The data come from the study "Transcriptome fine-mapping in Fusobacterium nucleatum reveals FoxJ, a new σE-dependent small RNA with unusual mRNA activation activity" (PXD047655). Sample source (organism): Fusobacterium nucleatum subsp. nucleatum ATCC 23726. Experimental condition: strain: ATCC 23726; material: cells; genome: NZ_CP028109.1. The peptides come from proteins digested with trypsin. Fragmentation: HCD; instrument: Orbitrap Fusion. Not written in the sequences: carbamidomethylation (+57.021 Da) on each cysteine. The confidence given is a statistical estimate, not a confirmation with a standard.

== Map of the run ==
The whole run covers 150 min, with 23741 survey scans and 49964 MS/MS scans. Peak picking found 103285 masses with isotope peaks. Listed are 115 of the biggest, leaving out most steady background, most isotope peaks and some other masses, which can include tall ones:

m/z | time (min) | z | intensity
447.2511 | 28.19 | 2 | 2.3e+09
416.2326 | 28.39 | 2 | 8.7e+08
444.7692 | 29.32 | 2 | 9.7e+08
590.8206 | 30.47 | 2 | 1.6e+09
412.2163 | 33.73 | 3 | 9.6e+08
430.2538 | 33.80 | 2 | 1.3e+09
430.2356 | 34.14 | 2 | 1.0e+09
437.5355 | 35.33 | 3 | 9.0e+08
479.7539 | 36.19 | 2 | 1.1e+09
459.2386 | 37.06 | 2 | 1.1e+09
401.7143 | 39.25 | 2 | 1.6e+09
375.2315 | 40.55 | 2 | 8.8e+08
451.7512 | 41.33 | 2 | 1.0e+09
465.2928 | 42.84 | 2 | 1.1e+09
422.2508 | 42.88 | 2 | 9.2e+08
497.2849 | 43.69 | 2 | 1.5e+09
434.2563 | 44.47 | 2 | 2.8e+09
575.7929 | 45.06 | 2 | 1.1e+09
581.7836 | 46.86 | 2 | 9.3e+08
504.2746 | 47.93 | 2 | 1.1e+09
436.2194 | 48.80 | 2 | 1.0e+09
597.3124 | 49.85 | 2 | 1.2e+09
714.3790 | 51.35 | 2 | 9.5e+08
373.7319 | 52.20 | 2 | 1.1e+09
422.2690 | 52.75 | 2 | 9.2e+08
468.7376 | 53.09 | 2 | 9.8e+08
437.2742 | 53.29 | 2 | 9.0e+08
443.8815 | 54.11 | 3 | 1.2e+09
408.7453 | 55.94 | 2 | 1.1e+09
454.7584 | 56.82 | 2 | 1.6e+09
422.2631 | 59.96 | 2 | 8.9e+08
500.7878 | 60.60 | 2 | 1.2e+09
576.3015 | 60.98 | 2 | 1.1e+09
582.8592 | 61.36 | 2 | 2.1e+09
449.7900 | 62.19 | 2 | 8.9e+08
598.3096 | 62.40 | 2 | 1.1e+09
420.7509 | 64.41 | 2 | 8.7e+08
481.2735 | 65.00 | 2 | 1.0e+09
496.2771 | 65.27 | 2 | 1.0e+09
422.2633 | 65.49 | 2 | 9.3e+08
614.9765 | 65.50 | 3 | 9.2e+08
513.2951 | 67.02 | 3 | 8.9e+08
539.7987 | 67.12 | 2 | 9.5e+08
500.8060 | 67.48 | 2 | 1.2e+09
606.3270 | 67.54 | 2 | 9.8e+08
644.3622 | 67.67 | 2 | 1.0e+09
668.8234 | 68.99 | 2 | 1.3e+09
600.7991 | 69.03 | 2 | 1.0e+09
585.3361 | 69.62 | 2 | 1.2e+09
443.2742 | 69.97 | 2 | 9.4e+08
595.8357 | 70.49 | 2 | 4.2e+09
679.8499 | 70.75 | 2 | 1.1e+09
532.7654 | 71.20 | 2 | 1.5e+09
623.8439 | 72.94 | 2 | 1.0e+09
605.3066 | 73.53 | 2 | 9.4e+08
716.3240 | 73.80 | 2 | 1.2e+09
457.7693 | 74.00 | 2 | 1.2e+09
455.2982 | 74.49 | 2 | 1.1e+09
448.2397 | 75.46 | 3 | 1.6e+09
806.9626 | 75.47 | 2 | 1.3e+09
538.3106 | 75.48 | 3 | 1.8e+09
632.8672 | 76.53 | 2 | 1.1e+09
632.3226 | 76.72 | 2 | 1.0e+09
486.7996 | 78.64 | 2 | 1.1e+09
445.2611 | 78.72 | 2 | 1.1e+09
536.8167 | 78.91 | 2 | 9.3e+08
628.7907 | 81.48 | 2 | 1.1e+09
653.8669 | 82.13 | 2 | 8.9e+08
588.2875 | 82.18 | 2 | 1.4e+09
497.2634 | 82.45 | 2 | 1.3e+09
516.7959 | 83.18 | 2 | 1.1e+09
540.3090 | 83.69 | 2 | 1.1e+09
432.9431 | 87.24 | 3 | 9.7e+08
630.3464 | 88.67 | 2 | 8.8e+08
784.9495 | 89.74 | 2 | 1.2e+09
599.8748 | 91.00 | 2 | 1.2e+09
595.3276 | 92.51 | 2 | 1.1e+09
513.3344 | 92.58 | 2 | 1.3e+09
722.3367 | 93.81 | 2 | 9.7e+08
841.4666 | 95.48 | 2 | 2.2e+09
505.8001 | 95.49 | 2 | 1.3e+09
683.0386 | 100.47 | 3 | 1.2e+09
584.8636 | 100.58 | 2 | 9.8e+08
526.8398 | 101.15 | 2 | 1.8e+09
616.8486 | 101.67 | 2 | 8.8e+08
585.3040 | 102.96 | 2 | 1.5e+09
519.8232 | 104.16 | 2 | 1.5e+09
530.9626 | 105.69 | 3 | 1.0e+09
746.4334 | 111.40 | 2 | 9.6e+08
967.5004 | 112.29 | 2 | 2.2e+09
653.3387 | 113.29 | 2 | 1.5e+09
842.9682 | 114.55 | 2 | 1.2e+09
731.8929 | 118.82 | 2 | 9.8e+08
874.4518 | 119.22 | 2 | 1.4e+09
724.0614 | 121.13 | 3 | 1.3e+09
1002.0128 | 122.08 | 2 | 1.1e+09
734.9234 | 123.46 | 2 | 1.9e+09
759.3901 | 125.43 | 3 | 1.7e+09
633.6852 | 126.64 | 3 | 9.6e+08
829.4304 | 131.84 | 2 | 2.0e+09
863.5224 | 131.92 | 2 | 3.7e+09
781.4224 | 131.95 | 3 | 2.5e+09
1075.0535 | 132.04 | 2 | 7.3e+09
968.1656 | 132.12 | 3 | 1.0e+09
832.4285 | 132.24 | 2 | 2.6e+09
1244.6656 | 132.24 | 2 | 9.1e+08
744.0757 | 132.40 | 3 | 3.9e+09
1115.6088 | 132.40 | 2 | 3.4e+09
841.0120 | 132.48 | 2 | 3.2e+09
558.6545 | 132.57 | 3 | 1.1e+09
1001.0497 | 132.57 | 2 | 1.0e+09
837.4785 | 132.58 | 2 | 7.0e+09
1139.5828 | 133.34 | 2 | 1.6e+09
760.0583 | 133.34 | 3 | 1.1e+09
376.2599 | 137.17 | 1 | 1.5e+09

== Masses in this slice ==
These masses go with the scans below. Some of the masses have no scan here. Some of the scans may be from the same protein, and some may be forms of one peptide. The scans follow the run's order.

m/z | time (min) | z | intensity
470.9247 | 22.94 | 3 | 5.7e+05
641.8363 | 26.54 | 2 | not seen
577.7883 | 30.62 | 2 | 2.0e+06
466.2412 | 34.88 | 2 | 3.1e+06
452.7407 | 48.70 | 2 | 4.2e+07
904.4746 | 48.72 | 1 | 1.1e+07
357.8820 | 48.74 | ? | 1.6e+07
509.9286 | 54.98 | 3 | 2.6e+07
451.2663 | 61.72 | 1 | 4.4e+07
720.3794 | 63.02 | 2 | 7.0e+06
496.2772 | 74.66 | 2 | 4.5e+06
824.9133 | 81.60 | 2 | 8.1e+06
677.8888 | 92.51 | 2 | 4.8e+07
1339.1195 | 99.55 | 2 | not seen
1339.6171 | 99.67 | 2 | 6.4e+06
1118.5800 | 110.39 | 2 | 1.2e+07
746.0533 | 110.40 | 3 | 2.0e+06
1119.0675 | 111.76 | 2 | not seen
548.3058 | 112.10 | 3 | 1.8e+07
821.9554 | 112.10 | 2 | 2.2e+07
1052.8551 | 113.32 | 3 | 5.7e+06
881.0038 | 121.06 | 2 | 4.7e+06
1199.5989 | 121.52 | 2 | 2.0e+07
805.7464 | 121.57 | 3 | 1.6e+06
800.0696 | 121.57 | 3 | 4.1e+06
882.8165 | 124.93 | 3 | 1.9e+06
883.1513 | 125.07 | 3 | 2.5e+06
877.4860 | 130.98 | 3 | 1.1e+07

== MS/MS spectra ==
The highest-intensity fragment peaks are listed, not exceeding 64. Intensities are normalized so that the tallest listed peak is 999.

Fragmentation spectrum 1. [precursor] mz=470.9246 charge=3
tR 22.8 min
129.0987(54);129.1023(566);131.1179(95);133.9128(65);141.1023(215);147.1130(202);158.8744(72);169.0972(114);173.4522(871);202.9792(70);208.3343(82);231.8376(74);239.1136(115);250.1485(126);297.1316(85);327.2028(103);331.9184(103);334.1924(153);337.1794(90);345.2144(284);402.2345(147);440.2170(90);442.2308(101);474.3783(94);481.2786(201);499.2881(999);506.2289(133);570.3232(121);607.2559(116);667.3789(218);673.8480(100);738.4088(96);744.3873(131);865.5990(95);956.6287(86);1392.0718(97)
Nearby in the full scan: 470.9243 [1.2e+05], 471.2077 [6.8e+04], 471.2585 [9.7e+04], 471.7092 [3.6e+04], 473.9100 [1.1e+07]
Explained peaks: y1 +K 147.1130 | y3 +PT 345.2144 | y4 +G 402.2345 | y5 +P 499.2881 | y5^2 250.1485 | y6 +A 570.3232 | y7 +P 667.3789 | y7^2 334.1924 | y8 +A 738.4088 | b2^2 +KK 129.1023 | b6^2 337.1794 | b7 +A 744.3873 | y3-18 327.2028 | y5-18 481.2786 | int AP-28 141.1023 | int AP 169.0972
Peptide call: KKEEASAPAPGPTK - 0.99
Source protein: Large-conductance mechanosensitive channel (mscL, Q8RFE0)

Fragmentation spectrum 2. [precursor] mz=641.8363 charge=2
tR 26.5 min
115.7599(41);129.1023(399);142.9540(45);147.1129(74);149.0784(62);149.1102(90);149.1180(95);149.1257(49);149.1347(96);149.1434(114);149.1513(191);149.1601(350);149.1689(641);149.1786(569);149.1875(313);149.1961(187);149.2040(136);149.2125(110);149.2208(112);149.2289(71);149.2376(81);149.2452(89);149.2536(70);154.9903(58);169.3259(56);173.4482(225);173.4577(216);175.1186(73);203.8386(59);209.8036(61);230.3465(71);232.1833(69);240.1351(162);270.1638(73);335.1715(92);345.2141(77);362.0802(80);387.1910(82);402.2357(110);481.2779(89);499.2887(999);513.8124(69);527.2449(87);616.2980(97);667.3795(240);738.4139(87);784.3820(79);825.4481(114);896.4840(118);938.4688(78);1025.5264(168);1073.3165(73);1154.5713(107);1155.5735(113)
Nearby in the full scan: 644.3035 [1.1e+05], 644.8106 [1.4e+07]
Relative to scan 1, the neutral mass is about 128.09 Da lighter. Recurring here: that scan's y1, y3, y4, y5, y7 and y8. Moved by the same mass: scan 1's b7 to 616.2980 (b6 here).
Explained peaks: y1 +K 147.1129 | y3 +PT 345.2141 | y4 +G 402.2357 | y5 +P 499.2887 | y7 +PA 667.3795 | y8 +A 738.4139 | y9 +S 825.4481 | y10 +A 896.4840 | y11 +E 1025.5264 | y12 +E 1154.5713 | b3 +KEE 387.1910 | b6 +ASA 616.2980 | b8 +PA 784.3820 | b10 +PG 938.4688 | y1-18 129.1023 | y5-18 481.2779 | b2-18 240.1351 | b5-18 527.2449 | y12+i 1155.5735
Peptide call: KEEASAPAPGPTK - 0.99
Source protein: Large-conductance mechanosensitive channel (mscL, Q8RFE0)

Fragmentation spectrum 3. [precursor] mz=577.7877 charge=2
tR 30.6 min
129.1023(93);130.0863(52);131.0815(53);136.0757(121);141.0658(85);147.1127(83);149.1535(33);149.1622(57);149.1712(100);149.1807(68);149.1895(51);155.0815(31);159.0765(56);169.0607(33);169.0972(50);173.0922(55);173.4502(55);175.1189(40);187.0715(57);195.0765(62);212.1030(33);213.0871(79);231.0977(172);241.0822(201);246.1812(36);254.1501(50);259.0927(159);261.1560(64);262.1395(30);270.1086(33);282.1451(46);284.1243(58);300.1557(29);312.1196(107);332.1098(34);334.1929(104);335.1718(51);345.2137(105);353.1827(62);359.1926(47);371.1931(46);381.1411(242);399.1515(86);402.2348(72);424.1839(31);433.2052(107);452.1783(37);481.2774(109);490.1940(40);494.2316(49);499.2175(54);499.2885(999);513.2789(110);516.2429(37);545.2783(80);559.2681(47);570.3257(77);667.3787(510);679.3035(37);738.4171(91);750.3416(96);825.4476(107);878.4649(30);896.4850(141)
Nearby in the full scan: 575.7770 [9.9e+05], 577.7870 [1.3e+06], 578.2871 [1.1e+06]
Relative to scan 2, the neutral mass is about 128.10 Da lighter. Shared peaks include that scan's y1, y3, y4, y5, y7, y8, y9 and y10. Moved by the same mass: that scan's b3 to 259.0927 (b2 here).
Explained peaks: y1 +K 147.1127 | y3 +PT 345.2137 | y4 +G 402.2348 | y5 +P 499.2885 | y6 +A 570.3257 | y7 +P 667.3787 | y7^2 334.1929 | y8 +A 738.4171 | y9 +S 825.4476 | y10 +A 896.4850 | b2 +EE 259.0927 | y1-18 129.1023 | y1-17 130.0863 | y5-18 481.2774 | b2-18 241.0822 | b3-18 312.1196 | b4-18 399.1515 | a2 231.0977 | int AS-28 131.0815 | int AS-18 141.0658 | int PG 155.0815 | int AS 159.0765 | int AP 169.0972 | int PGPT 353.1827
Peptide call: EEASAPAPGPTK - 0.99
Source protein: Large-conductance mechanosensitive channel (mscL, Q8RFE0)

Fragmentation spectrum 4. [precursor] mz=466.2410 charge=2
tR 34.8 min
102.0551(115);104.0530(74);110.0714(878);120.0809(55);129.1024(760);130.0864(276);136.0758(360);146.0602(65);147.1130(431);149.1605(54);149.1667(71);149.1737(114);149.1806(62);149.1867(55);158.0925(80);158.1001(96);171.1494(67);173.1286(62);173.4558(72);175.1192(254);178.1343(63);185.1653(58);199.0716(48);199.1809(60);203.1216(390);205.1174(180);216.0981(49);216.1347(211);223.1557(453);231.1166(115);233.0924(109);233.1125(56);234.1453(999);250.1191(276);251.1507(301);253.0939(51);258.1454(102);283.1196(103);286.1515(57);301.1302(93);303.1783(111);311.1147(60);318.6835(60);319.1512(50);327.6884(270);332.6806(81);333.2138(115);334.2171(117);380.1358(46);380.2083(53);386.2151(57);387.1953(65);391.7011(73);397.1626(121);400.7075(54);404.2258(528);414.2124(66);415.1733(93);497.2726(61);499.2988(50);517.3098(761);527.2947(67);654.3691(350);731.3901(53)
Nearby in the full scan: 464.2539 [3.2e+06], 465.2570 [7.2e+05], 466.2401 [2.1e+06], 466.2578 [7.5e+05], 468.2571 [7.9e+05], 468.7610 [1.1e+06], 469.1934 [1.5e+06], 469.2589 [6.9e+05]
Explained peaks: y1 +R 175.1192 | y3 +GA 303.1783 | y4 +T 404.2258 | y5 +L 517.3098 | y6 +H 654.3691 | y6^2 327.6884 | b3 +NYH 415.1733 | y1-17 158.0925 | y3-17 286.1515 | y4-18 386.2151 | y4-17 387.1953 | y5-18 499.2988 | y6-18^2 318.6835 | y7-17^2 400.7075 | b3-18 397.1626 | a2 250.1191 | int YHL 414.2124 | imm H 110.0714 | imm Y 136.0758
Peptide call: NYHLTGAR - 0.90
Source protein: triphosphoribosyl-dephospho-CoA synthase (citG, D5RB18)

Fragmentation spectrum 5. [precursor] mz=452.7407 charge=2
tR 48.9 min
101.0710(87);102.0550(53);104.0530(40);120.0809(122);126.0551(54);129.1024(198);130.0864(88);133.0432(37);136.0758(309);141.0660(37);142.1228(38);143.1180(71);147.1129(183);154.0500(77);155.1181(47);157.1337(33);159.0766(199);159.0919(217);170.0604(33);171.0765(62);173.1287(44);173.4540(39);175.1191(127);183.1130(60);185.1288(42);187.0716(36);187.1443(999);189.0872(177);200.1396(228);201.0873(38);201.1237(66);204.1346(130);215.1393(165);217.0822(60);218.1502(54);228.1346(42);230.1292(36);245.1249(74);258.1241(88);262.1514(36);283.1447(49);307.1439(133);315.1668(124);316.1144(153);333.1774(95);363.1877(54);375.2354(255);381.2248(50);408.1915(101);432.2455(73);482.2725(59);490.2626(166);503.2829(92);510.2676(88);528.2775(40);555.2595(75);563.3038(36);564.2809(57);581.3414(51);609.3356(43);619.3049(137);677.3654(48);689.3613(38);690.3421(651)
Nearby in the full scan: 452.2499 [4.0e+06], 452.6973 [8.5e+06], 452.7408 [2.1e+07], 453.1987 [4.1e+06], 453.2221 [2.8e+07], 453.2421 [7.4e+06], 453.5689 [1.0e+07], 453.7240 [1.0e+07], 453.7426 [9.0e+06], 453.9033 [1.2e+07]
Explained peaks: y1 +R 175.1191 | y2 +S 262.1514 | y3 +I 375.2354 | y4 +D 490.2626 | y5 +E 619.3049 | y6 +A 690.3421 | b2 +TL 215.1393 | y2-17 245.1249 | a2 187.1443 | int AED 316.1144 | imm E 102.0550
Peptide call: TLAEDISR - 0.99
Source protein: Alpha-1,4 glucan phosphorylase (glgP, D5RDL7)
Looks chimeric with: SEWAVEGK (2+, m/z 453.22): y1 147.1129 | y2 204.1346 | b2 217.0822 | y3 333.1774 | y4 432.2455 | y5 503.2829 | y6 689.3613

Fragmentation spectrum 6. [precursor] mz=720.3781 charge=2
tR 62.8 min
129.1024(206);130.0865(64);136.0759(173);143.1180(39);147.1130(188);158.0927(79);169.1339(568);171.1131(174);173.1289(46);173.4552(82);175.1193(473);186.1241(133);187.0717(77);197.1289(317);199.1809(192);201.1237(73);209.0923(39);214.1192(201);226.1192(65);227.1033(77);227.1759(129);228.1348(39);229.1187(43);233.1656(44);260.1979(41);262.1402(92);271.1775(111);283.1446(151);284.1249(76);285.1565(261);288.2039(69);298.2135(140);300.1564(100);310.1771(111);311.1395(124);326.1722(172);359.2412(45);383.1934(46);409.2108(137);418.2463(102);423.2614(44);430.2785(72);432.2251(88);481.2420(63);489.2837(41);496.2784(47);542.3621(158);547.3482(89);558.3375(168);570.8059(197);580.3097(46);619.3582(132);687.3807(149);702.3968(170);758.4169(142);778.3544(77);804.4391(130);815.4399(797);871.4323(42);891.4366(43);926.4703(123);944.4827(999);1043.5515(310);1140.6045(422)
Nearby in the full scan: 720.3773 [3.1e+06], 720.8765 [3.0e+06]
Explained peaks: y1 +R 175.1193 | y2 +I 288.2039 | y3 +A 359.2412 | y4 +A 430.2785 | y5 +Q 558.3375 | y6 +E 687.3807 | y7 +A 758.4169 | y8 +G 815.4399 | y9 +E 944.4827 | y10 +V 1043.5515 | y11 +P 1140.6045 | y11^2 570.8059 | b2 +LG 171.1131 | b3 +E 300.1564 | b5 +PV 496.2784 | y1-17 158.0927 | y2-17 271.1775 | y9-18 926.4703 | a2 143.1180 | int PV-28 169.1339 | int GE 187.0717 | int PV 197.1289 | int VE-28 201.1237 | int EP-18 209.0923 | int EP 227.1033 | int VE 229.1187 | int GEP 284.1249 | int EPV 326.1722 | int GEPV 383.1934
Peptide call: LGEPVEGAEQAAIR - 0.99
Source protein: Large-conductance mechanosensitive channel (mscL, Q8RFE0)

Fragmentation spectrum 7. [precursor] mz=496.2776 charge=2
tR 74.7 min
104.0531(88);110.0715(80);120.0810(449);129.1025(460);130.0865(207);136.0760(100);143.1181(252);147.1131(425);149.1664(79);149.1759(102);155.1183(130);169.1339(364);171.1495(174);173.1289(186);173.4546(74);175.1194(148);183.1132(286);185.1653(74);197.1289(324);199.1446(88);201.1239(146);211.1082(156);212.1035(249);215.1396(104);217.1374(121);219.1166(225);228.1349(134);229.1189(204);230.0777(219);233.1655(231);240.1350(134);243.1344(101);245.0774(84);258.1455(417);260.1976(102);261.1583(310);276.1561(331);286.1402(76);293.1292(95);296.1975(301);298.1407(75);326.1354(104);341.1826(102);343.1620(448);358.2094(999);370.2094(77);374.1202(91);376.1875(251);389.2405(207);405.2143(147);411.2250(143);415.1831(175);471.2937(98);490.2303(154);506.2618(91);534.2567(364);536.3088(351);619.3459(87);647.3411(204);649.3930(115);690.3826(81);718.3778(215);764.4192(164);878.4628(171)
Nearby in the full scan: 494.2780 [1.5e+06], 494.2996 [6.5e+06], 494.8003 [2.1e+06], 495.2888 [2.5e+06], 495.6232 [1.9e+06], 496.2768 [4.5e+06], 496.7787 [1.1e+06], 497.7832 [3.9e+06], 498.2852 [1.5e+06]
Explained peaks: y1 +K 147.1131 | y2 +E 276.1561 | y3 +I 389.2405 | y4 +F 536.3088 | y5 +I 649.3930 | y6 +D 764.4192 | y7 +N 878.4628 | b2 +LN 228.1349 | b3 +D 343.1620 | y1-18 129.1025 | y1-17 130.0865 | y2-18 258.1455 | b2-17 211.1082 | b3-17 326.1354 | int DIF 376.1875 | int NDIF 490.2303 | imm F 120.0810
Peptide call: LNDIFIEK - 0.99
Source protein: triphosphoribosyl-dephospho-CoA synthase (citG, D5RB18)

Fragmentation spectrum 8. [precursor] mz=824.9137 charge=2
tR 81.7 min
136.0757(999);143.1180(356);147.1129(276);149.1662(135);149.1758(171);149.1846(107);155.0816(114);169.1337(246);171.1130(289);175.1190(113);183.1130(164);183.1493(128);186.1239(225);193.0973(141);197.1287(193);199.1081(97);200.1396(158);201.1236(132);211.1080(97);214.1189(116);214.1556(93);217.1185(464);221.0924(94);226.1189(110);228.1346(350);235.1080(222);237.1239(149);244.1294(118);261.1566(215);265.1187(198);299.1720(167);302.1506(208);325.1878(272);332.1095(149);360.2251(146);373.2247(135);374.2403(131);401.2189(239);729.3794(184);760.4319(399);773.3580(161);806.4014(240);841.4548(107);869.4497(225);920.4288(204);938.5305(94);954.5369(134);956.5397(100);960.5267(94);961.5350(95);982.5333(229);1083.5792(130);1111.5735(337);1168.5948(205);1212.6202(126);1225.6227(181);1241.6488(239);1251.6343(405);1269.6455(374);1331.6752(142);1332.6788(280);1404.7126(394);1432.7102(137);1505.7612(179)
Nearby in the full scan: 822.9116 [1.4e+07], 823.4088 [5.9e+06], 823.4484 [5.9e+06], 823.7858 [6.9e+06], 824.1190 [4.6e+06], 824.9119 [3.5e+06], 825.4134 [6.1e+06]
Explained peaks: y2 +TP 217.1185 | b2 +LN 228.1346 | b7 869.4497 | b8 +I 982.5333 | b9 +E 1111.5735 | b10 +G 1168.5948 | b11 +T 1269.6455 | b12 +Y 1432.7102 | y2-18 199.1081 | b2-17 211.1080 | b11-18 1251.6343 | a2 200.1396 | a7 841.4548 | a8 954.5369 | a9 1083.5792 | a11 1241.6488 | a12 1404.7126 | imm Y 136.0757
Peptide call: LNNEIREIEGTYTP - 0.99
Source protein: Uncharacterized protein (HMPREF0397_0092, D5RA57)

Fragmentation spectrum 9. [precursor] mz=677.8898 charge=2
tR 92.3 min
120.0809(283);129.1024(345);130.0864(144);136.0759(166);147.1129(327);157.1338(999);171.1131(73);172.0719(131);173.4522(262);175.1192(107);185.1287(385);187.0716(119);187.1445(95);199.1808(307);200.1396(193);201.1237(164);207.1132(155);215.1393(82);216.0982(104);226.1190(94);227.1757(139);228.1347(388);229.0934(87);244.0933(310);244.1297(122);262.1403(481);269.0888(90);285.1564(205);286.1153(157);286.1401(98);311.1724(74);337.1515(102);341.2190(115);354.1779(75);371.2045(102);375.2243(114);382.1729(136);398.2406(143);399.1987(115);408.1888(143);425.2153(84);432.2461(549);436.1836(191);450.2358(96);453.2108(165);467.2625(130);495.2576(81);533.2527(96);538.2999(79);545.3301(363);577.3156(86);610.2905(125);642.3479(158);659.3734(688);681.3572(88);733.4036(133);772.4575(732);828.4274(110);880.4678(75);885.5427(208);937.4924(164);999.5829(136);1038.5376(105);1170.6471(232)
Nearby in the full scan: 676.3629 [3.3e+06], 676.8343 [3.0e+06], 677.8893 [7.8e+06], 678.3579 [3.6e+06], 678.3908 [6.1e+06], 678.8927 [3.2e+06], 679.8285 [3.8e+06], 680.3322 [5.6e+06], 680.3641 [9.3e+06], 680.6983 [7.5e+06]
Explained peaks: y1 +K 147.1129 | y2 +D 262.1403 | y3 +I 375.2243 | y4 +G 432.2461 | y5 +L 545.3301 | y6 +N 659.3734 | y7 +I 772.4575 | y8 +L 885.5427 | y9 +N 999.5829 | y11 +GN 1170.6471 | b2 +AL 185.1287 | y1-18 129.1024 | y1-17 130.0864 | y2-18 244.1297 | y6-17 642.3479 | y11-17^2 577.3156 | b5-17 453.2108 | a2 157.1338 | int LG 171.1131 | int GN 172.0719 | int LI-28 199.1808 | int NL-28 200.1396 | int LI 227.1757 | int NL 228.1347 | int NN 229.0934 | int LGN 285.1564 | int GNN 286.1153 | int GID 286.1401 | int NLI 341.2190 | int INLG 398.2406 | int LGNN 399.1987
Peptide call: ALGNNLINLGIDK - 0.99
Source protein: Alpha-1,4 glucan phosphorylase (glgP, D5RDL7)

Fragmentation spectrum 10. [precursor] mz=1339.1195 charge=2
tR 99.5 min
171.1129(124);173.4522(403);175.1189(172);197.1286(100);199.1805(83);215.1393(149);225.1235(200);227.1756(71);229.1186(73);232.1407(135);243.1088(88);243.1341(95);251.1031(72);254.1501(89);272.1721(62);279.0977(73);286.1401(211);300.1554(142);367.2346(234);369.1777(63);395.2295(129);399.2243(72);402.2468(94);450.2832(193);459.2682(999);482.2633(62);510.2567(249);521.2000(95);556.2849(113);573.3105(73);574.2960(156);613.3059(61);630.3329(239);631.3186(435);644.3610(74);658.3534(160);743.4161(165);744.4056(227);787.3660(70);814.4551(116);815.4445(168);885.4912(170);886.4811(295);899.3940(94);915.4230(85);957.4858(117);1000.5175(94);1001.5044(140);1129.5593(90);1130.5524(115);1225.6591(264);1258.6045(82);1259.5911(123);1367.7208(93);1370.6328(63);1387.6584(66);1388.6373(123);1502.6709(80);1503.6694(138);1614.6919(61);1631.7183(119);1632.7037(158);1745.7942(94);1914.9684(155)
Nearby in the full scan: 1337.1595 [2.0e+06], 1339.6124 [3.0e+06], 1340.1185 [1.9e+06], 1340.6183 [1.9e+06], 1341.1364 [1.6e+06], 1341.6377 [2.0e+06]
Explained peaks: y1 +R 175.1189 | y2 +G 232.1407 | y4 +GL 402.2468 | y5 +G 459.2682 | y6 +N 573.3105 | y7 +G 630.3329 | y8 +L 743.4161 | y9 +A 814.4551 | y10 +A 885.4912 | y11 +D 1000.5175 | y12 +E 1129.5593 | y13 +E 1258.6045 | y14 +E 1387.6584 | y15 +D 1502.6709 | y16 +E 1631.7183 | b2 +EL 243.1341 | b3 +G 300.1554 | y6-17 556.2849 | y7-17 613.3059 | y16-17 1614.6919 | b2-18 225.1235 | b4-18 395.2295 | b5-18 510.2567 | b7-18 787.3660 | b8-18 915.4230 | a2 215.1393 | int LG 171.1129 | int ID 229.1186 | int NQ 243.1088 | int DY-28 251.1031 | int DY 279.0977 | int GID 286.1401 | int LGID 399.2243 | int DYNQ 521.2000 | y15+i 1503.6694
Peptide call: ELGIDYNQIEDEEEDAALGNGGLGR - 0.99
Source protein: Alpha-1,4 glucan phosphorylase (glgP, D5RDL7)

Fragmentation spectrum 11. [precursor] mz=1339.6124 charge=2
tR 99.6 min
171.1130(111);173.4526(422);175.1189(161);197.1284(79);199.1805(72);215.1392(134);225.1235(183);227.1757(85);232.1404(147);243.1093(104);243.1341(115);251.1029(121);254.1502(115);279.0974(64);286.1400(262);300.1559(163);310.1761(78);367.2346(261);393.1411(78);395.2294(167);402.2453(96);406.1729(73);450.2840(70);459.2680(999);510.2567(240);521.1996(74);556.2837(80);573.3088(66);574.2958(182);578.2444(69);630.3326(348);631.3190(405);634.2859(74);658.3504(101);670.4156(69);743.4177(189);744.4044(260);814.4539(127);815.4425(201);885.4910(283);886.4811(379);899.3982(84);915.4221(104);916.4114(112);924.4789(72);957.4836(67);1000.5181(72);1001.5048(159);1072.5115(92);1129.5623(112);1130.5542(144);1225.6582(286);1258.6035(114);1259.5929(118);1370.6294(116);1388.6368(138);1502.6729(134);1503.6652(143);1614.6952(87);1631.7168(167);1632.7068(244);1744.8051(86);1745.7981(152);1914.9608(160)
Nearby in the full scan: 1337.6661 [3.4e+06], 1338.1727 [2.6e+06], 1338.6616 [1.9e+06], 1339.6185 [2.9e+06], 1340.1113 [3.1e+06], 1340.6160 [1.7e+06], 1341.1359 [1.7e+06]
Compared with scan 10, the neutral mass is about 0.99 Da heavier. Shared peaks include scan 10's b2, b3, y1, y2, y4 and y5. Moved by the same mass: scan 10's y6 to 574.2958, y7 to 631.3190, y8 to 744.4044, y9 to 815.4425, y10 to 886.4811.
Explained peaks: y1 +R 175.1189 | y2 +G 232.1404 | y4 +GL 402.2453 | y5 +G 459.2680 | y6 +N[+0.9840] 574.2958 | y7 +G 631.3190 | y8 +L 744.4044 | y9 +A 815.4425 | y10 +A 886.4811 | y11 +D 1001.5048 | y12 +E 1130.5542 | y13 +E 1259.5929 | y14 +E 1388.6368 | y15 +D 1503.6652 | y16 +E 1632.7068 | y17 +I 1745.7981 | b2 +EL 243.1341 | b3 +G 300.1559 | y14-18 1370.6294 | y16-18 1614.6952 | b2-18 225.1235 | b4-18 395.2294 | b5-18 510.2567 | b8-18 915.4221 | b8-17 916.4114 | a2 215.1392 | int LG 171.1130 | int NQ 243.1093 | int DY-28 251.1029 | int DY 279.0974 | int GID 286.1400 | int DYN 393.1411 | int YNQ 406.1729 | int DYNQ 521.1996
Peptide call: ELGIDYNQIEDEEEDAALGN[+0.9840]GGLGR - 0.98
Source protein: Alpha-1,4 glucan phosphorylase (glgP, D5RDL7)

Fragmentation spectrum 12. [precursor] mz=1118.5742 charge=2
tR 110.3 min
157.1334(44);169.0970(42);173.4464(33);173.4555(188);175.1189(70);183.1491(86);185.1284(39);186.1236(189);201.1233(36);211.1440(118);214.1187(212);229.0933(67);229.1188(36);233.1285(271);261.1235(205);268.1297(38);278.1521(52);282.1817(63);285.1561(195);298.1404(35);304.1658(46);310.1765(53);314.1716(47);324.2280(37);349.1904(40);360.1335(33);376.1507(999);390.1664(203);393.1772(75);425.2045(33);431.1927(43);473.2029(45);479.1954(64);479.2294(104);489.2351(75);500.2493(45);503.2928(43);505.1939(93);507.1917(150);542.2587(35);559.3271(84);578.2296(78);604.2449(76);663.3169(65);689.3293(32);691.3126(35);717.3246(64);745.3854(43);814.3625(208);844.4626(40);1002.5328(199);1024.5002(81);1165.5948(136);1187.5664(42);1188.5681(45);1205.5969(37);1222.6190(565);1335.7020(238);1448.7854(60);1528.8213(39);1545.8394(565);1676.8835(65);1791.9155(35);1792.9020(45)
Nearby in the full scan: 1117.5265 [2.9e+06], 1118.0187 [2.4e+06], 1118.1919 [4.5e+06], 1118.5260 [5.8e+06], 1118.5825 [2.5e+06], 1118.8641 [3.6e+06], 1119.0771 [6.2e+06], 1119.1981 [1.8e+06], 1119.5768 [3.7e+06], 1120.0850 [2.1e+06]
Explained peaks: y1 +R 175.1189 | y4 +NTL 503.2928 | y7 +NNI 844.4626 | y9 +GT 1002.5328 | y10 +Y 1165.5948 | y11 +G 1222.6190 | y12 +I 1335.7020 | y13 +I 1448.7854 | y14 +P 1545.8394 | y15 +M 1676.8835 | y16 +D 1791.9155 | b2 +AL 185.1284 | b3 +P 282.1817 | b6 +YDM 691.3126 | y11-17 1205.5969 | y14-17 1528.8213 | b5-18 542.2587 | a2 157.1334 | a6 663.3169 | int PII 324.2280 | int PYD 376.1507 | int LPYD 489.2351 | int PYDM 507.1917 | int PYDMP 604.2449 | int PYDMPI 717.3246
Peptide call: ALPYDMPIIGYGTNNINTLR - 0.99
Source protein: Alpha-1,4 glucan phosphorylase (glgP, D5RDL7)
Looks chimeric with: NVAVFDTAFHQTMKPEAFMYPLPYEDYK (3+, m/z 1118.19): b2 214.1187 | b3 285.1561 | y2 310.1765 | y3 425.2045 | y6 814.3625 | y8 1024.5002 | y9 1187.5664

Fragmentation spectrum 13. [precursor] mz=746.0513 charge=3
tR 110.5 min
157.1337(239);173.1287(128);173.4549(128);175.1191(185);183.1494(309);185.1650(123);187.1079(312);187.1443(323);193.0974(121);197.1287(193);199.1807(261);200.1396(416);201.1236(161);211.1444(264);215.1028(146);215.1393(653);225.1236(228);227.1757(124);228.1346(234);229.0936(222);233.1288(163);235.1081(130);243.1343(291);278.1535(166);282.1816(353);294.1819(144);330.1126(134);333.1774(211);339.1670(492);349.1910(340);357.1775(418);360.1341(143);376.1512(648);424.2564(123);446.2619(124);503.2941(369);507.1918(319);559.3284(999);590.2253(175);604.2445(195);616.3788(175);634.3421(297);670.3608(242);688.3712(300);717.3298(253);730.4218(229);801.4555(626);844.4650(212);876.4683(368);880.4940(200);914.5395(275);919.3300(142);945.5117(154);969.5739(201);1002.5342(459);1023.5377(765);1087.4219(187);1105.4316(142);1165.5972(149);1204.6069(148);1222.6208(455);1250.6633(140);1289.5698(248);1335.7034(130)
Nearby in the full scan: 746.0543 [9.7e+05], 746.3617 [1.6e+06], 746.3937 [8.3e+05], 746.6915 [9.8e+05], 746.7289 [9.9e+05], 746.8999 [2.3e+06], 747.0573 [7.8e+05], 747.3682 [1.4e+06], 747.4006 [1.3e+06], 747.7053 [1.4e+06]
Same neutral mass as scan 12, in a different charge state and at about the same time. Shared peaks include scan 12's b3, y1, y4, y7, y9, y10, y11 and y12.
Explained peaks: y1 +R 175.1191 | y4 +NTL 503.2941 | y5 +I 616.3788 | y6 +N 730.4218 | y7 +N 844.4650 | y8 +T 945.5117 | y9 +G 1002.5342 | y10 +Y 1165.5972 | y11 +G 1222.6208 | y12 +I 1335.7034 | b3 +ALP 282.1816 | y11-18 1204.6069 | a2 157.1337
Peptide call: ALPYDMPIIGYGTNNINTLR - 0.99
Source protein: Alpha-1,4 glucan phosphorylase (glgP, D5RDL7)

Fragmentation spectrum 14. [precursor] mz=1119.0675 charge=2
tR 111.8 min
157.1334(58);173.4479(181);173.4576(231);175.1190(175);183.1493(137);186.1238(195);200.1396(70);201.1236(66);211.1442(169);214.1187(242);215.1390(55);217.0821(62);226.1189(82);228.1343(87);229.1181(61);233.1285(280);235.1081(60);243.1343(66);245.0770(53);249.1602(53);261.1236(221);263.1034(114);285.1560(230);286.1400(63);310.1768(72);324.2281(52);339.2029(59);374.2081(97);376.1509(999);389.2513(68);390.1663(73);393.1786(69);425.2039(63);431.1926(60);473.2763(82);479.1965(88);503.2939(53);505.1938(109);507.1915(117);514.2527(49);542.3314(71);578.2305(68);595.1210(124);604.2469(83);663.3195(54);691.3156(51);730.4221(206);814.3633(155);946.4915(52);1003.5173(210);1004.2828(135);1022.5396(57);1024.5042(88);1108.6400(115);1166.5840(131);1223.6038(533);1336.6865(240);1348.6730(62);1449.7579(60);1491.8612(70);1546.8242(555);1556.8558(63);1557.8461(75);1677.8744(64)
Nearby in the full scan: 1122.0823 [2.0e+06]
Explained peaks: y1 +R 175.1190 | y3 +TL 389.2513 | y4 +N 503.2939 | y6 +NI 730.4221 | y8 +TD 946.4915 | y9 +G 1003.5173 | y10 +Y 1166.5840 | y11 +G 1223.6038 | y12 +I 1336.6865 | y14 +PI 1546.8242 | y15 +M 1677.8744 | b6 691.3156 | a2 157.1334 | a6 663.3195 | int PII 324.2281 | int LPY 374.2081 | int PYD 376.1509 | int PYDM 507.1915 | int PYDMP 604.2469
Peptide call: ALPYDMPIIGYGTDNINTLR - 0.99
Source protein: Alpha-1,4 glucan phosphorylase (glgP, D5RDL7) (or a close relative)

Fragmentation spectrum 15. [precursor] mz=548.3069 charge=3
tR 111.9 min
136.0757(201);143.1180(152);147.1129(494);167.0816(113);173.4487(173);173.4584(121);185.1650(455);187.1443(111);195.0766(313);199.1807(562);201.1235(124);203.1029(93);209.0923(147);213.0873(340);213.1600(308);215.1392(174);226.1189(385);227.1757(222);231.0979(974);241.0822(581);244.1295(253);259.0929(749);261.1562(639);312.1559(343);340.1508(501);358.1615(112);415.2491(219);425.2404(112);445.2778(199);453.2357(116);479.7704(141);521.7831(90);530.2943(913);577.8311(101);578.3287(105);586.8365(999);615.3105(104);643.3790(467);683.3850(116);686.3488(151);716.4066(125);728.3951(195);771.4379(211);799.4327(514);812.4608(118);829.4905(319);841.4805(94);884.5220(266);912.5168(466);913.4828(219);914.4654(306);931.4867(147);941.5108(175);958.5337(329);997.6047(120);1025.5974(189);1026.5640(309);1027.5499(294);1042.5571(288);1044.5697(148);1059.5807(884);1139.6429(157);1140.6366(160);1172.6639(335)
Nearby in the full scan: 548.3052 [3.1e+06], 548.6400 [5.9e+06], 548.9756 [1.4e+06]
Explained peaks: y1 +K 147.1129 | y2 +N 261.1562 | y4 +AL 445.2778 | y6 +RD 716.4066 | y7 +I 829.4905 | y7^2 415.2491 | y8 +E 958.5337 | y8^2 479.7704 | y9 +T 1059.5807 | y9^2 530.2943 | y10 +L 1172.6639 | y10^2 586.8365 | y11^2 +L 643.3790 | b2 +EE 259.0929 | b3 +V 358.1615 | y2-17 244.1295 | y7-17 812.4608 | y8-17 941.5108 | y9-17 1042.5571 | y9-17^2 521.7831 | y10-18^2 577.8311 | y10-17^2 578.3287 | b2-18 241.0822 | b3-18 340.1508 | b4-18 453.2357 | a2 231.0979 | int VL-28 185.1650 | int LT-28 187.1443 | int LL-28 199.1807 | int VL 213.1600 | int LT 215.1392 | int LL 227.1757
Peptide call: EEVLLTEIRDALNK - 0.99
Source protein: Large-conductance mechanosensitive channel (mscL, Q8RFE0)

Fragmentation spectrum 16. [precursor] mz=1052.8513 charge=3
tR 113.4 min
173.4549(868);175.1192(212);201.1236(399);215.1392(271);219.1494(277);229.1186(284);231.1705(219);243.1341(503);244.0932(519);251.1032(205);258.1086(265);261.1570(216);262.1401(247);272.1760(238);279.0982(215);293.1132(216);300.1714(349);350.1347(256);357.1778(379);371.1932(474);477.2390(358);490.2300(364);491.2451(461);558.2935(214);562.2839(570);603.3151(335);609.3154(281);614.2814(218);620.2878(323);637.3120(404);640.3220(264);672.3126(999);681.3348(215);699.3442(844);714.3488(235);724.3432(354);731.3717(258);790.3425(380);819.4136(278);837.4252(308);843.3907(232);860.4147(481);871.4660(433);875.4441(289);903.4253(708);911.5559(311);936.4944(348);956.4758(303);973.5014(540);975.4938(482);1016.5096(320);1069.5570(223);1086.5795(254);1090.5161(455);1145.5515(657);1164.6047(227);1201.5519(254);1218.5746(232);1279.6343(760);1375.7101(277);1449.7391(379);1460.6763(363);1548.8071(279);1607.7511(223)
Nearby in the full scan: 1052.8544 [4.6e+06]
Explained peaks: y2 +DK 262.1401 | y4 +TQ 491.2451 | y5 +A 562.2839 | y6 +H 699.3442 | y8 +YL 975.4938 | y9 +D 1090.5161 | y10 +Q 1218.5746 | y12 +NQ 1460.6763 | y13 +F 1607.7511 | b2 +LW 300.1714 | b5 +EAH 637.3120 | b6 +S 724.3432 | b7 +I 837.4252 | b8 +V 936.4944 | b10 +DL 1164.6047 | b11 +D 1279.6343 | b11^2 640.3220 | b13 +LG 1449.7391 | b14 +V 1548.8071 | y6-18 681.3348 | y10-17 1201.5519 | b7-18 819.4136 | a2 272.1760 | a5 609.3154
Peptide call: LWEAHSIVDLDLGVFNQQDYLHATQDK isolated at M+1 - 0.99
Source protein: Alpha-1,4 glucan phosphorylase (glgP, D5RDL7)

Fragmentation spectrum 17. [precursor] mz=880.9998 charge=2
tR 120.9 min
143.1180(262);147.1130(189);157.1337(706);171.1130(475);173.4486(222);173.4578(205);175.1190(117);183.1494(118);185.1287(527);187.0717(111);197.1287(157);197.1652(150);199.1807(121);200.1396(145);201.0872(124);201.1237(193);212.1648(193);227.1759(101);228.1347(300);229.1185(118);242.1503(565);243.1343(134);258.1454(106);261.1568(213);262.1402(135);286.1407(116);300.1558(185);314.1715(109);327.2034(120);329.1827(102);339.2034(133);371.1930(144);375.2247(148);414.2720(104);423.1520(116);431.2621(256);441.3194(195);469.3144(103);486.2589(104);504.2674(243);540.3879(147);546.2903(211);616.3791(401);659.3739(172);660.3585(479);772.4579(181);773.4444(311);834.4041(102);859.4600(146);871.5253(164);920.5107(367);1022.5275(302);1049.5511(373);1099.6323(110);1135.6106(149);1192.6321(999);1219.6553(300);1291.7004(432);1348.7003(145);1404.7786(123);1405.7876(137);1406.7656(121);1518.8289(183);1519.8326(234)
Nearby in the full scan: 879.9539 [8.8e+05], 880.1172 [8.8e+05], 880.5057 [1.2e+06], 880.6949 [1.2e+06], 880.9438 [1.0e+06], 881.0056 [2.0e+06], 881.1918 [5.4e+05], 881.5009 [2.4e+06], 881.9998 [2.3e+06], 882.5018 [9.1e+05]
Explained peaks: y1 +K 147.1130 | y2 +N 261.1568 | y4 +GI 431.2621 | y5 +D 546.2903 | y6 +L 659.3739 | y7 +L 772.4579 | y8 +V 871.5253 | y10 +DI 1099.6323 | y12^2 +GY 660.3585 | y13 +S 1406.7656 | y14 +L 1519.8326 | b2 +GL 171.1130 | b3 +A 242.1503 | a2 143.1180 | int LSG 258.1454 | int LDG 286.1407 | int ALSG 329.1827 | int SGYD 423.1520
Peptide call: GLALSGYDIVLLDGINK - 0.45; GLAISGYDIVLLDGINK - 0.45
The I/L forms fit the peaks equally well.
Source protein: triphosphoribosyl-dephospho-CoA synthase (citG, D5RB18)

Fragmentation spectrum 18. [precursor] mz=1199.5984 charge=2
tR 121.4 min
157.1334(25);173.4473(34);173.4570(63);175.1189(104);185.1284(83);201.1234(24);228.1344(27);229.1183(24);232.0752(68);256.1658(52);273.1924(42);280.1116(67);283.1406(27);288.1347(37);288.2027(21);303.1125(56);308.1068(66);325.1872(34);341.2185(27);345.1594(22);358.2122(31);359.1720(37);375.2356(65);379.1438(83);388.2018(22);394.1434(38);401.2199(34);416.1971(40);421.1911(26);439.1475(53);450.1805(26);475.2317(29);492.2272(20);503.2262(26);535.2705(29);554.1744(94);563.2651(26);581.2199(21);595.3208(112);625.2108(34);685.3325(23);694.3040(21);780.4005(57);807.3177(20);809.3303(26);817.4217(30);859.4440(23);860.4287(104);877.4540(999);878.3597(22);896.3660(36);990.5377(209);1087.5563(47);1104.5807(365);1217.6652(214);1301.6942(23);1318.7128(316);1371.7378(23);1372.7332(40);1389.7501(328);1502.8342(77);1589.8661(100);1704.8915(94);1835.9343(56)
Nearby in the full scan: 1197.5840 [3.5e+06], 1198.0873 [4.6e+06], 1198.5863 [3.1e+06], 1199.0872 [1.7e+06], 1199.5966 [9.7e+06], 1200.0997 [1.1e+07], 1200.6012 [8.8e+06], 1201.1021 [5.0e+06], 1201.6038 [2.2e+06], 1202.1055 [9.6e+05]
Explained peaks: y1 +R 175.1189 | y2 +I 288.2027 | y3 +S 375.2356 | y5 +GY 595.3208 | y7 +GQ 780.4005 | y8 +P 877.4540 | y9 +L 990.5377 | y10 +N 1104.5807 | y11 +L 1217.6652 | y12 +T 1318.7128 | y13 +A 1389.7501 | y14 +L 1502.8342 | y15 +S 1589.8661 | y16 +D 1704.8915 | y17 +M 1835.9343 | b2 +LA 185.1284 | b3 +A 256.1658 | b4 +C 416.1971 | b5 +F 563.2651 | b6 +M 694.3040 | b7 +D 809.3303 | b8 +S 896.3660 | y3-17 358.2122 | y8-18 859.4440 | y8-17 860.4287 | y10-17 1087.5563 | y12-17 1301.6942 | y13-18 1371.7378 | y13-17 1372.7332 | b8-18 878.3597 | a2 157.1334 | a4 388.2018 | a5 535.2705 | int SL 201.1234 | int LN 228.1344 | int AC 232.0752 | int CF-28 280.1116 | int PGQ 283.1406 | int AAC 303.1125 | int CF 308.1068 | int NLP 325.1872 | int LNL 341.2185 | int ACF 379.1438 | int FMD 394.1434 | int CFM 439.1475 | int AACF 450.1805 | int PGQGY 503.2262 | int CFMD 554.1744
Peptide call: LAACFMDSLATLNLPGQGYSIR - 0.99
Source protein: Alpha-1,4 glucan phosphorylase (glgP, D5RDL7)

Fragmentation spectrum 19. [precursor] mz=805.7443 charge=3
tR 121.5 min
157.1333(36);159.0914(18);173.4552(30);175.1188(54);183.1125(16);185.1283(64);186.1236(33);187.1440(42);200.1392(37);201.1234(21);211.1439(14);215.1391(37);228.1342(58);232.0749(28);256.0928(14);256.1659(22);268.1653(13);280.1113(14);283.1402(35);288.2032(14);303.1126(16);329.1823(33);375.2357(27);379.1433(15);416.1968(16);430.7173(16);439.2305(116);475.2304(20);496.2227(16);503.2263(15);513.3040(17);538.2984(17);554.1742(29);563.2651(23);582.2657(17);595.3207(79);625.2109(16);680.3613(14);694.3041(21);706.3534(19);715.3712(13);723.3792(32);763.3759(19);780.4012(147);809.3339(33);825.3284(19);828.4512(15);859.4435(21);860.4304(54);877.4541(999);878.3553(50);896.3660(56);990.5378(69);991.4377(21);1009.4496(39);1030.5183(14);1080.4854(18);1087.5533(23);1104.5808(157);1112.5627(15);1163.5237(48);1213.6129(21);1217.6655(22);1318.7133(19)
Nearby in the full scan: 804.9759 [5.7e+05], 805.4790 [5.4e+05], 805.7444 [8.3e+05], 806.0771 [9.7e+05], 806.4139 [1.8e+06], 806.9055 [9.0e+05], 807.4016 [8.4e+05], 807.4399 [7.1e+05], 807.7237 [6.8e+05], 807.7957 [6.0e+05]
Explained peaks: y1 +R 175.1188 | y2 +I 288.2032 | y3 +S 375.2357 | y4 +Y 538.2984 | y5 +G 595.3207 | y6 +Q 723.3792 | y7 +G 780.4012 | y8 +P 877.4541 | y8^2 439.2305 | y9 +L 990.5378 | y10 +N 1104.5808 | y11 +L 1217.6655 | y12 +T 1318.7133 | b2 +LA 185.1283 | b3 +A 256.1659 | b4 +C 416.1968 | b5 +F 563.2651 | b7 +M[+15.9949]D 825.3284 | y6-17 706.3534 | y7-17 763.3759 | y8-18 859.4435 | y8-17 860.4304 | y8-17^2 430.7173 | y10-17 1087.5533 | a2 157.1333 | int SL-18 183.1125 | int TL-28 187.1440 | int LN-28 200.1392 | int SL 201.1234 | int LP 211.1439 | int TL 215.1391 | int LN 228.1342 | int AC 232.0749 | int LPG 268.1653 | int PGQ 283.1402 | int AAC 303.1126 | int TLN 329.1823 | int ACF 379.1433 | int PGQGY 503.2263
Peptide call: LAACFM[+15.9949]DSLATLNLPGQGYSIR isolated at M+1 - 0.90
Source protein: Alpha-1,4 glucan phosphorylase (glgP, D5RDL7)

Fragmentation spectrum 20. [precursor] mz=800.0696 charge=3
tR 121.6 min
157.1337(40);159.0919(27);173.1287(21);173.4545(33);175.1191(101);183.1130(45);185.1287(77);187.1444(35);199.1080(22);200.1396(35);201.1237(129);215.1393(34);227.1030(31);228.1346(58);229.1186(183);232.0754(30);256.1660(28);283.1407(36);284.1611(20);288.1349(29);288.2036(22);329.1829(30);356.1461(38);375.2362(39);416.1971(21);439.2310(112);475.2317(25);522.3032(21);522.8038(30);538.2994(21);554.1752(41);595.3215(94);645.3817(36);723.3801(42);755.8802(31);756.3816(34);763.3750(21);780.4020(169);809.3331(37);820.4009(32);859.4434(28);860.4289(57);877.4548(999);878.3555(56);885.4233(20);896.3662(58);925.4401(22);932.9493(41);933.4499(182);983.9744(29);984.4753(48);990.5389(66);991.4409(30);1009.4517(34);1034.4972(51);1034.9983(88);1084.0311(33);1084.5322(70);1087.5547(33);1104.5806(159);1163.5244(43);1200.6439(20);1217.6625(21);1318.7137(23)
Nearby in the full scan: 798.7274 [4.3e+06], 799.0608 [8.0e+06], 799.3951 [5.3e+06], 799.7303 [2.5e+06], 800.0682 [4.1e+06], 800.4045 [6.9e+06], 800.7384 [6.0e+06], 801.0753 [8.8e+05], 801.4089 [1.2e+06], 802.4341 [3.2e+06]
The same neutral mass as scan 18, at another charge and at about the same time. Recurring here: that scan's y3, y5, y7, y8, y9, y10, y11 and y12.
Explained peaks: y1 +R 175.1191 | y2 +I 288.2036 | y3 +S 375.2362 | y4 +Y 538.2994 | y5 +G 595.3215 | y6 +Q 723.3801 | y7 +G 780.4020 | y8 +P 877.4548 | y8^2 439.2310 | y9 +L 990.5389 | y10 +N 1104.5806 | y11 +L 1217.6625 | y12 +T 1318.7137 | b2 +LA 185.1287 | b3 +A 256.1660 | b4 +C 416.1971 | b7 +FMD 809.3331 | b8 +S 896.3662 | b9 +L 1009.4517 | y7-17 763.3750 | y8-18 859.4434 | y8-17 860.4289 | y10-17 1087.5547 | y11-17 1200.6439 | b8-18 878.3555 | b9-18 991.4409 | b11-18 1163.5244 | a2 157.1337 | int SL-28 173.1287 | int SL-18 183.1130 | int TL-28 187.1444 | int LN-28 200.1396 | int SL 201.1237 | int TL 215.1393 | int LN 228.1346 | int AC 232.0754 | int PGQ 283.1407 | int TLN 329.1829 | int CFMD 554.1752
Peptide call: LAACFMDSLATLNLPGQGYSIR - 0.99
Source protein: Alpha-1,4 glucan phosphorylase (glgP, D5RDL7)

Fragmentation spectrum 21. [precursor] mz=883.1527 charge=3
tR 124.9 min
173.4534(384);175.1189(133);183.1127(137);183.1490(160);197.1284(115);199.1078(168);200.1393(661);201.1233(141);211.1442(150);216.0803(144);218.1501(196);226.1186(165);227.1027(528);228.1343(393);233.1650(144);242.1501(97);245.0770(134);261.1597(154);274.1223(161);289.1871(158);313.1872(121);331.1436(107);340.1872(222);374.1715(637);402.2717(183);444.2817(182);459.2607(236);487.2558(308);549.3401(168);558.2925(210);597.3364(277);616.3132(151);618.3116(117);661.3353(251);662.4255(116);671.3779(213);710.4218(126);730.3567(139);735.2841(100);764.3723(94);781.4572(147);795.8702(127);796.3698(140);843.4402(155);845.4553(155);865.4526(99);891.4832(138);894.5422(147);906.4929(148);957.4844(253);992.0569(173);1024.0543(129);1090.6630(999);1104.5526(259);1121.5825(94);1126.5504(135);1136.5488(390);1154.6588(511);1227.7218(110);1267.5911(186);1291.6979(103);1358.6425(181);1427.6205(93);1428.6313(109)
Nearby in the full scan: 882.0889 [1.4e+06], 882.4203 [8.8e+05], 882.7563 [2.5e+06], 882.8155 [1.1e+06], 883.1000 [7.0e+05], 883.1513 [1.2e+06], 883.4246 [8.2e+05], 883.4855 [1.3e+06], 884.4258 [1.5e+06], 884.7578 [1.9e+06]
Explained peaks: y1 +R 175.1189 | y5 661.3353 | y7 +AI 845.4553 | y10 +PVI 1154.6588 | y18^2 1024.0543 | b2 +IP 211.1442 | b3 +E 340.1872 | b4 +F 487.2558 | b6 +IA 671.3779 | y5-64 597.3364 | y6-64 710.4218 | y7-64 781.4572 | y8-64 894.5422 | y10-64 1090.6630 | y11-64 1227.7218 | y18-64^2 992.0569 | a2 183.1490 | a4 459.2607
Peptide call: IPEFIAIQLNDTHPVIAIPELM[+15.9949]R isolated at M+1 - 0.90
Source protein: Alpha-1,4 glucan phosphorylase (glgP, D5RDL7)

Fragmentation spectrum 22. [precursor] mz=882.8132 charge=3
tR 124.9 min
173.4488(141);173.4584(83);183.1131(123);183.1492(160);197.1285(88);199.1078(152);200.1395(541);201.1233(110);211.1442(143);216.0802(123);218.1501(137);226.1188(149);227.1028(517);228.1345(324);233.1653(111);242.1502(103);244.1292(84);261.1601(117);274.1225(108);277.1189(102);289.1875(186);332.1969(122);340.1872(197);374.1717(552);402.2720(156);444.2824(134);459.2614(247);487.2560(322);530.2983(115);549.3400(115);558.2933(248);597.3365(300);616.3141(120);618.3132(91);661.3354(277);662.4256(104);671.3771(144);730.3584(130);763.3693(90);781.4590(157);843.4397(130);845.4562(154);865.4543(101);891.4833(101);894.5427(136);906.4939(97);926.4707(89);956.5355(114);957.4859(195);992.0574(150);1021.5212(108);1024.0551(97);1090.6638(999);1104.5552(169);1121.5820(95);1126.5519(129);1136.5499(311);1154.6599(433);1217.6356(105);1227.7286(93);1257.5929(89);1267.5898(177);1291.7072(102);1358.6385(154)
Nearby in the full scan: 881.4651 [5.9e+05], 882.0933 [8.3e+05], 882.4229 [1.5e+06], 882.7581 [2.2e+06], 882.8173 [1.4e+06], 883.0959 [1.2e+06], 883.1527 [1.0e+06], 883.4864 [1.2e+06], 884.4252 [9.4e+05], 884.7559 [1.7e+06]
Explained peaks: y5 661.3354 | y7 +AI 845.4562 | y10 +PVI 1154.6599 | y18^2 1024.0551 | b2 +IP 211.1442 | b3 +E 340.1872 | b4 +F 487.2560 | b6 +IA 671.3771 | y5-64 597.3365 | y7-64 781.4590 | y8-64 894.5427 | y10-64 1090.6638 | y11-64 1227.7286 | y18-64^2 992.0574 | a2 183.1492 | a4 459.2614
Peptide call: IPEFIAIQLNDTHPVIAIPELM[+15.9949]R - 0.90
Source protein: Alpha-1,4 glucan phosphorylase (glgP, D5RDL7)
Looks chimeric with: KDCLVNIGGFLCMNDEDLFLAAK (3+, m/z 881.76): y2 218.1501 | b2 244.1292 | y3 289.1875 | y4 402.2720 | y5 549.3400 | b5 616.3141 | y6 662.4256 | b6 730.3584 | b7 843.4397 | y8 906.4939 | b9 957.4859 | y9 1021.5212 | b10 1104.5552 | b11 1217.6356

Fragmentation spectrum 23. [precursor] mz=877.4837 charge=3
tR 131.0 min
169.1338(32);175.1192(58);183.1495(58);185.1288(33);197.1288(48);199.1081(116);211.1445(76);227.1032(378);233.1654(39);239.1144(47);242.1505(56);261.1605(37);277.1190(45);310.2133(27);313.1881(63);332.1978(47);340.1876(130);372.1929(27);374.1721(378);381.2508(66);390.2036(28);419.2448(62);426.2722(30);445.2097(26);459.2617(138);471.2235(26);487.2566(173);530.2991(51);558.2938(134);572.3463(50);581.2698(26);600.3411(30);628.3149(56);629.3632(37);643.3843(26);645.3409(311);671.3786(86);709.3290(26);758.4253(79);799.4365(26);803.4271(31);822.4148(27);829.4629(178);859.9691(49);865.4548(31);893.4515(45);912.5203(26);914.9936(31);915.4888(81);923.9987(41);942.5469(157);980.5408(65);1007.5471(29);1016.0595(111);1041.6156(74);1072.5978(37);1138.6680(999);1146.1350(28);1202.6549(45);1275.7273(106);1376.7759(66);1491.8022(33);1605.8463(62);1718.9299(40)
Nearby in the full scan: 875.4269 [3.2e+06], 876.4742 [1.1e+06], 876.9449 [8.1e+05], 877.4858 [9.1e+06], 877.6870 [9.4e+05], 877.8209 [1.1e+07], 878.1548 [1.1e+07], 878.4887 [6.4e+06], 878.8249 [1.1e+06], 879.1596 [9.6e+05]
Relative to scan 22, the neutral mass is about 15.99 Da lighter. Shared peaks include scan 22's b2, b3, b4 and b6. Moved by the same mass, divided by the ion's charge: that scan's y5 to 645.3409, y7 to 829.4629, y10 to 1138.6680, y18^2 to 1016.0595.
Explained peaks: y1 +R 175.1192 | y3 +LM 419.2448 | y5 +PE 645.3409 | y6 +I 758.4253 | y7 +A 829.4629 | y8 +I 942.5469 | y9 +V 1041.6156 | y10 +P 1138.6680 | y11 +H 1275.7273 | y12 +T 1376.7759 | y13 +D 1491.8022 | y14 +N 1605.8463 | y14^2 803.4271 | y15 +L 1718.9299 | y15^2 859.9691 | y16^2 +Q 923.9987 | y17^2 +I 980.5408 | y18^2 +A 1016.0595 | y19^2 +I 1072.5978 | y20^2 +F 1146.1350 | b2 +IP 211.1445 | b3 +E 340.1876 | b4 +F 487.2566 | b5 +I 600.3411 | b6 +A 671.3786 | b8 +IQ 912.5203 | y5-17 628.3149 | y11-18^2 629.3632 | y16-18^2 914.9936 | y16-17^2 915.4888 | y18-17^2 1007.5471 | a2 183.1495 | a4 459.2617 | a5 572.3463 | a6 643.3843 | int PV-28 169.1338 | int IA 185.1288 | int PV 197.1288 | int PE-28 199.1081 | int PE 227.1032 | int FI-28 233.1654 | int TH 239.1144 | int IQ 242.1505 | int FI 261.1605 | int EF 277.1190 | int PVI 310.2133 | int AIQ 313.1881 | int FIA 332.1978 | int EFI-18 372.1929 | int PEF 374.1721 | int PVIA 381.2508 | int EFI 390.2036 | int IAIQ 426.2722 | int QLND 471.2235 | int PEFIA 558.2938
Peptide call: IPEFIAIQLNDTHPVIAIPELMR - 0.99
Source protein: Alpha-1,4 glucan phosphorylase (glgP, D5RDL7)

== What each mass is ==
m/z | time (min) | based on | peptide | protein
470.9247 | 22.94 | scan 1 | KKEEASAPAPGPTK | mscL
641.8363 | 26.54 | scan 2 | KEEASAPAPGPTK | mscL
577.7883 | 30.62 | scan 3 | EEASAPAPGPTK | mscL
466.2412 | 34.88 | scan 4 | NYHLTGAR | citG
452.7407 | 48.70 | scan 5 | TLAEDISR | glgP
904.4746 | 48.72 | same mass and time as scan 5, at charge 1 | TLAEDISR | glgP
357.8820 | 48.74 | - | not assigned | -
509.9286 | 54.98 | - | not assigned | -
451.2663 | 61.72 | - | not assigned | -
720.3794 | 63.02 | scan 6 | LGEPVEGAEQAAIR | mscL
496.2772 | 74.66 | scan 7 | LNDIFIEK | citG
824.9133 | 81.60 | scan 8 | LNNEIREIEGTYTP | Uncharacterized protein (D5RA57)
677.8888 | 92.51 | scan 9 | ALGNNLINLGIDK | glgP
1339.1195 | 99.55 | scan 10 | ELGIDYNQIEDEEEDAALGNGGLGR | glgP
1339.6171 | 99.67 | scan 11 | ELGIDYNQIEDEEEDAALGN[+0.9840]GGLGR | glgP
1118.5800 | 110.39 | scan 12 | ALPYDMPIIGYGTNNINTLR | glgP
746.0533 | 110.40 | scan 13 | ALPYDMPIIGYGTNNINTLR | glgP
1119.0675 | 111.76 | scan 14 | ALPYDMPIIGYGTDNINTLR | glgP (or a close relative)
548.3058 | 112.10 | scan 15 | EEVLLTEIRDALNK | mscL
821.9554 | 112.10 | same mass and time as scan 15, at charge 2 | EEVLLTEIRDALNK | mscL
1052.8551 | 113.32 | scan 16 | LWEAHSIVDLDLGVFNQQDYLHATQDK isolated at M+1 | glgP
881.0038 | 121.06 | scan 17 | GLALSGYDIVLLDGINK (I or L uncertain) | citG
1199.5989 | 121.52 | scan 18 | LAACFMDSLATLNLPGQGYSIR | glgP
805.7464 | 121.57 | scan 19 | LAACFM[+15.9949]DSLATLNLPGQGYSIR isolated at M+1 | glgP
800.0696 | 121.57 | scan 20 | LAACFMDSLATLNLPGQGYSIR | glgP
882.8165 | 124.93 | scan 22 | IPEFIAIQLNDTHPVIAIPELM[+15.9949]R | glgP
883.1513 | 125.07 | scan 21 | IPEFIAIQLNDTHPVIAIPELM[+15.9949]R isolated at M+1 | glgP
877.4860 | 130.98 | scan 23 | IPEFIAIQLNDTHPVIAIPELMR | glgP

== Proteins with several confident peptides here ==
- Scans 1, 2, 3, 6 and 15: 5 peptides of Large-conductance mechanosensitive channel (mscL, Q8RFE0). These scans cover residues 67-80 and 111-138 of its 142 residues.
- Scans 4, 7 and 17: 3 peptides of triphosphoribosyl-dephospho-CoA synthase (citG, D5RB18). These scans cover residues 158-182 and 251-258 of its 279 residues.
- Scans 5, 9, 10, 11, 12, 13, 14, 16, 18, 19, 20, 21, 22 and 23: 8 peptides of Alpha-1,4 glucan phosphorylase (glgP, D5RDL7). These scans cover residues 98-110, 118-164, 213-267 and 312-334 of its 814 residues. 1 of the peptides could also come from a close relative.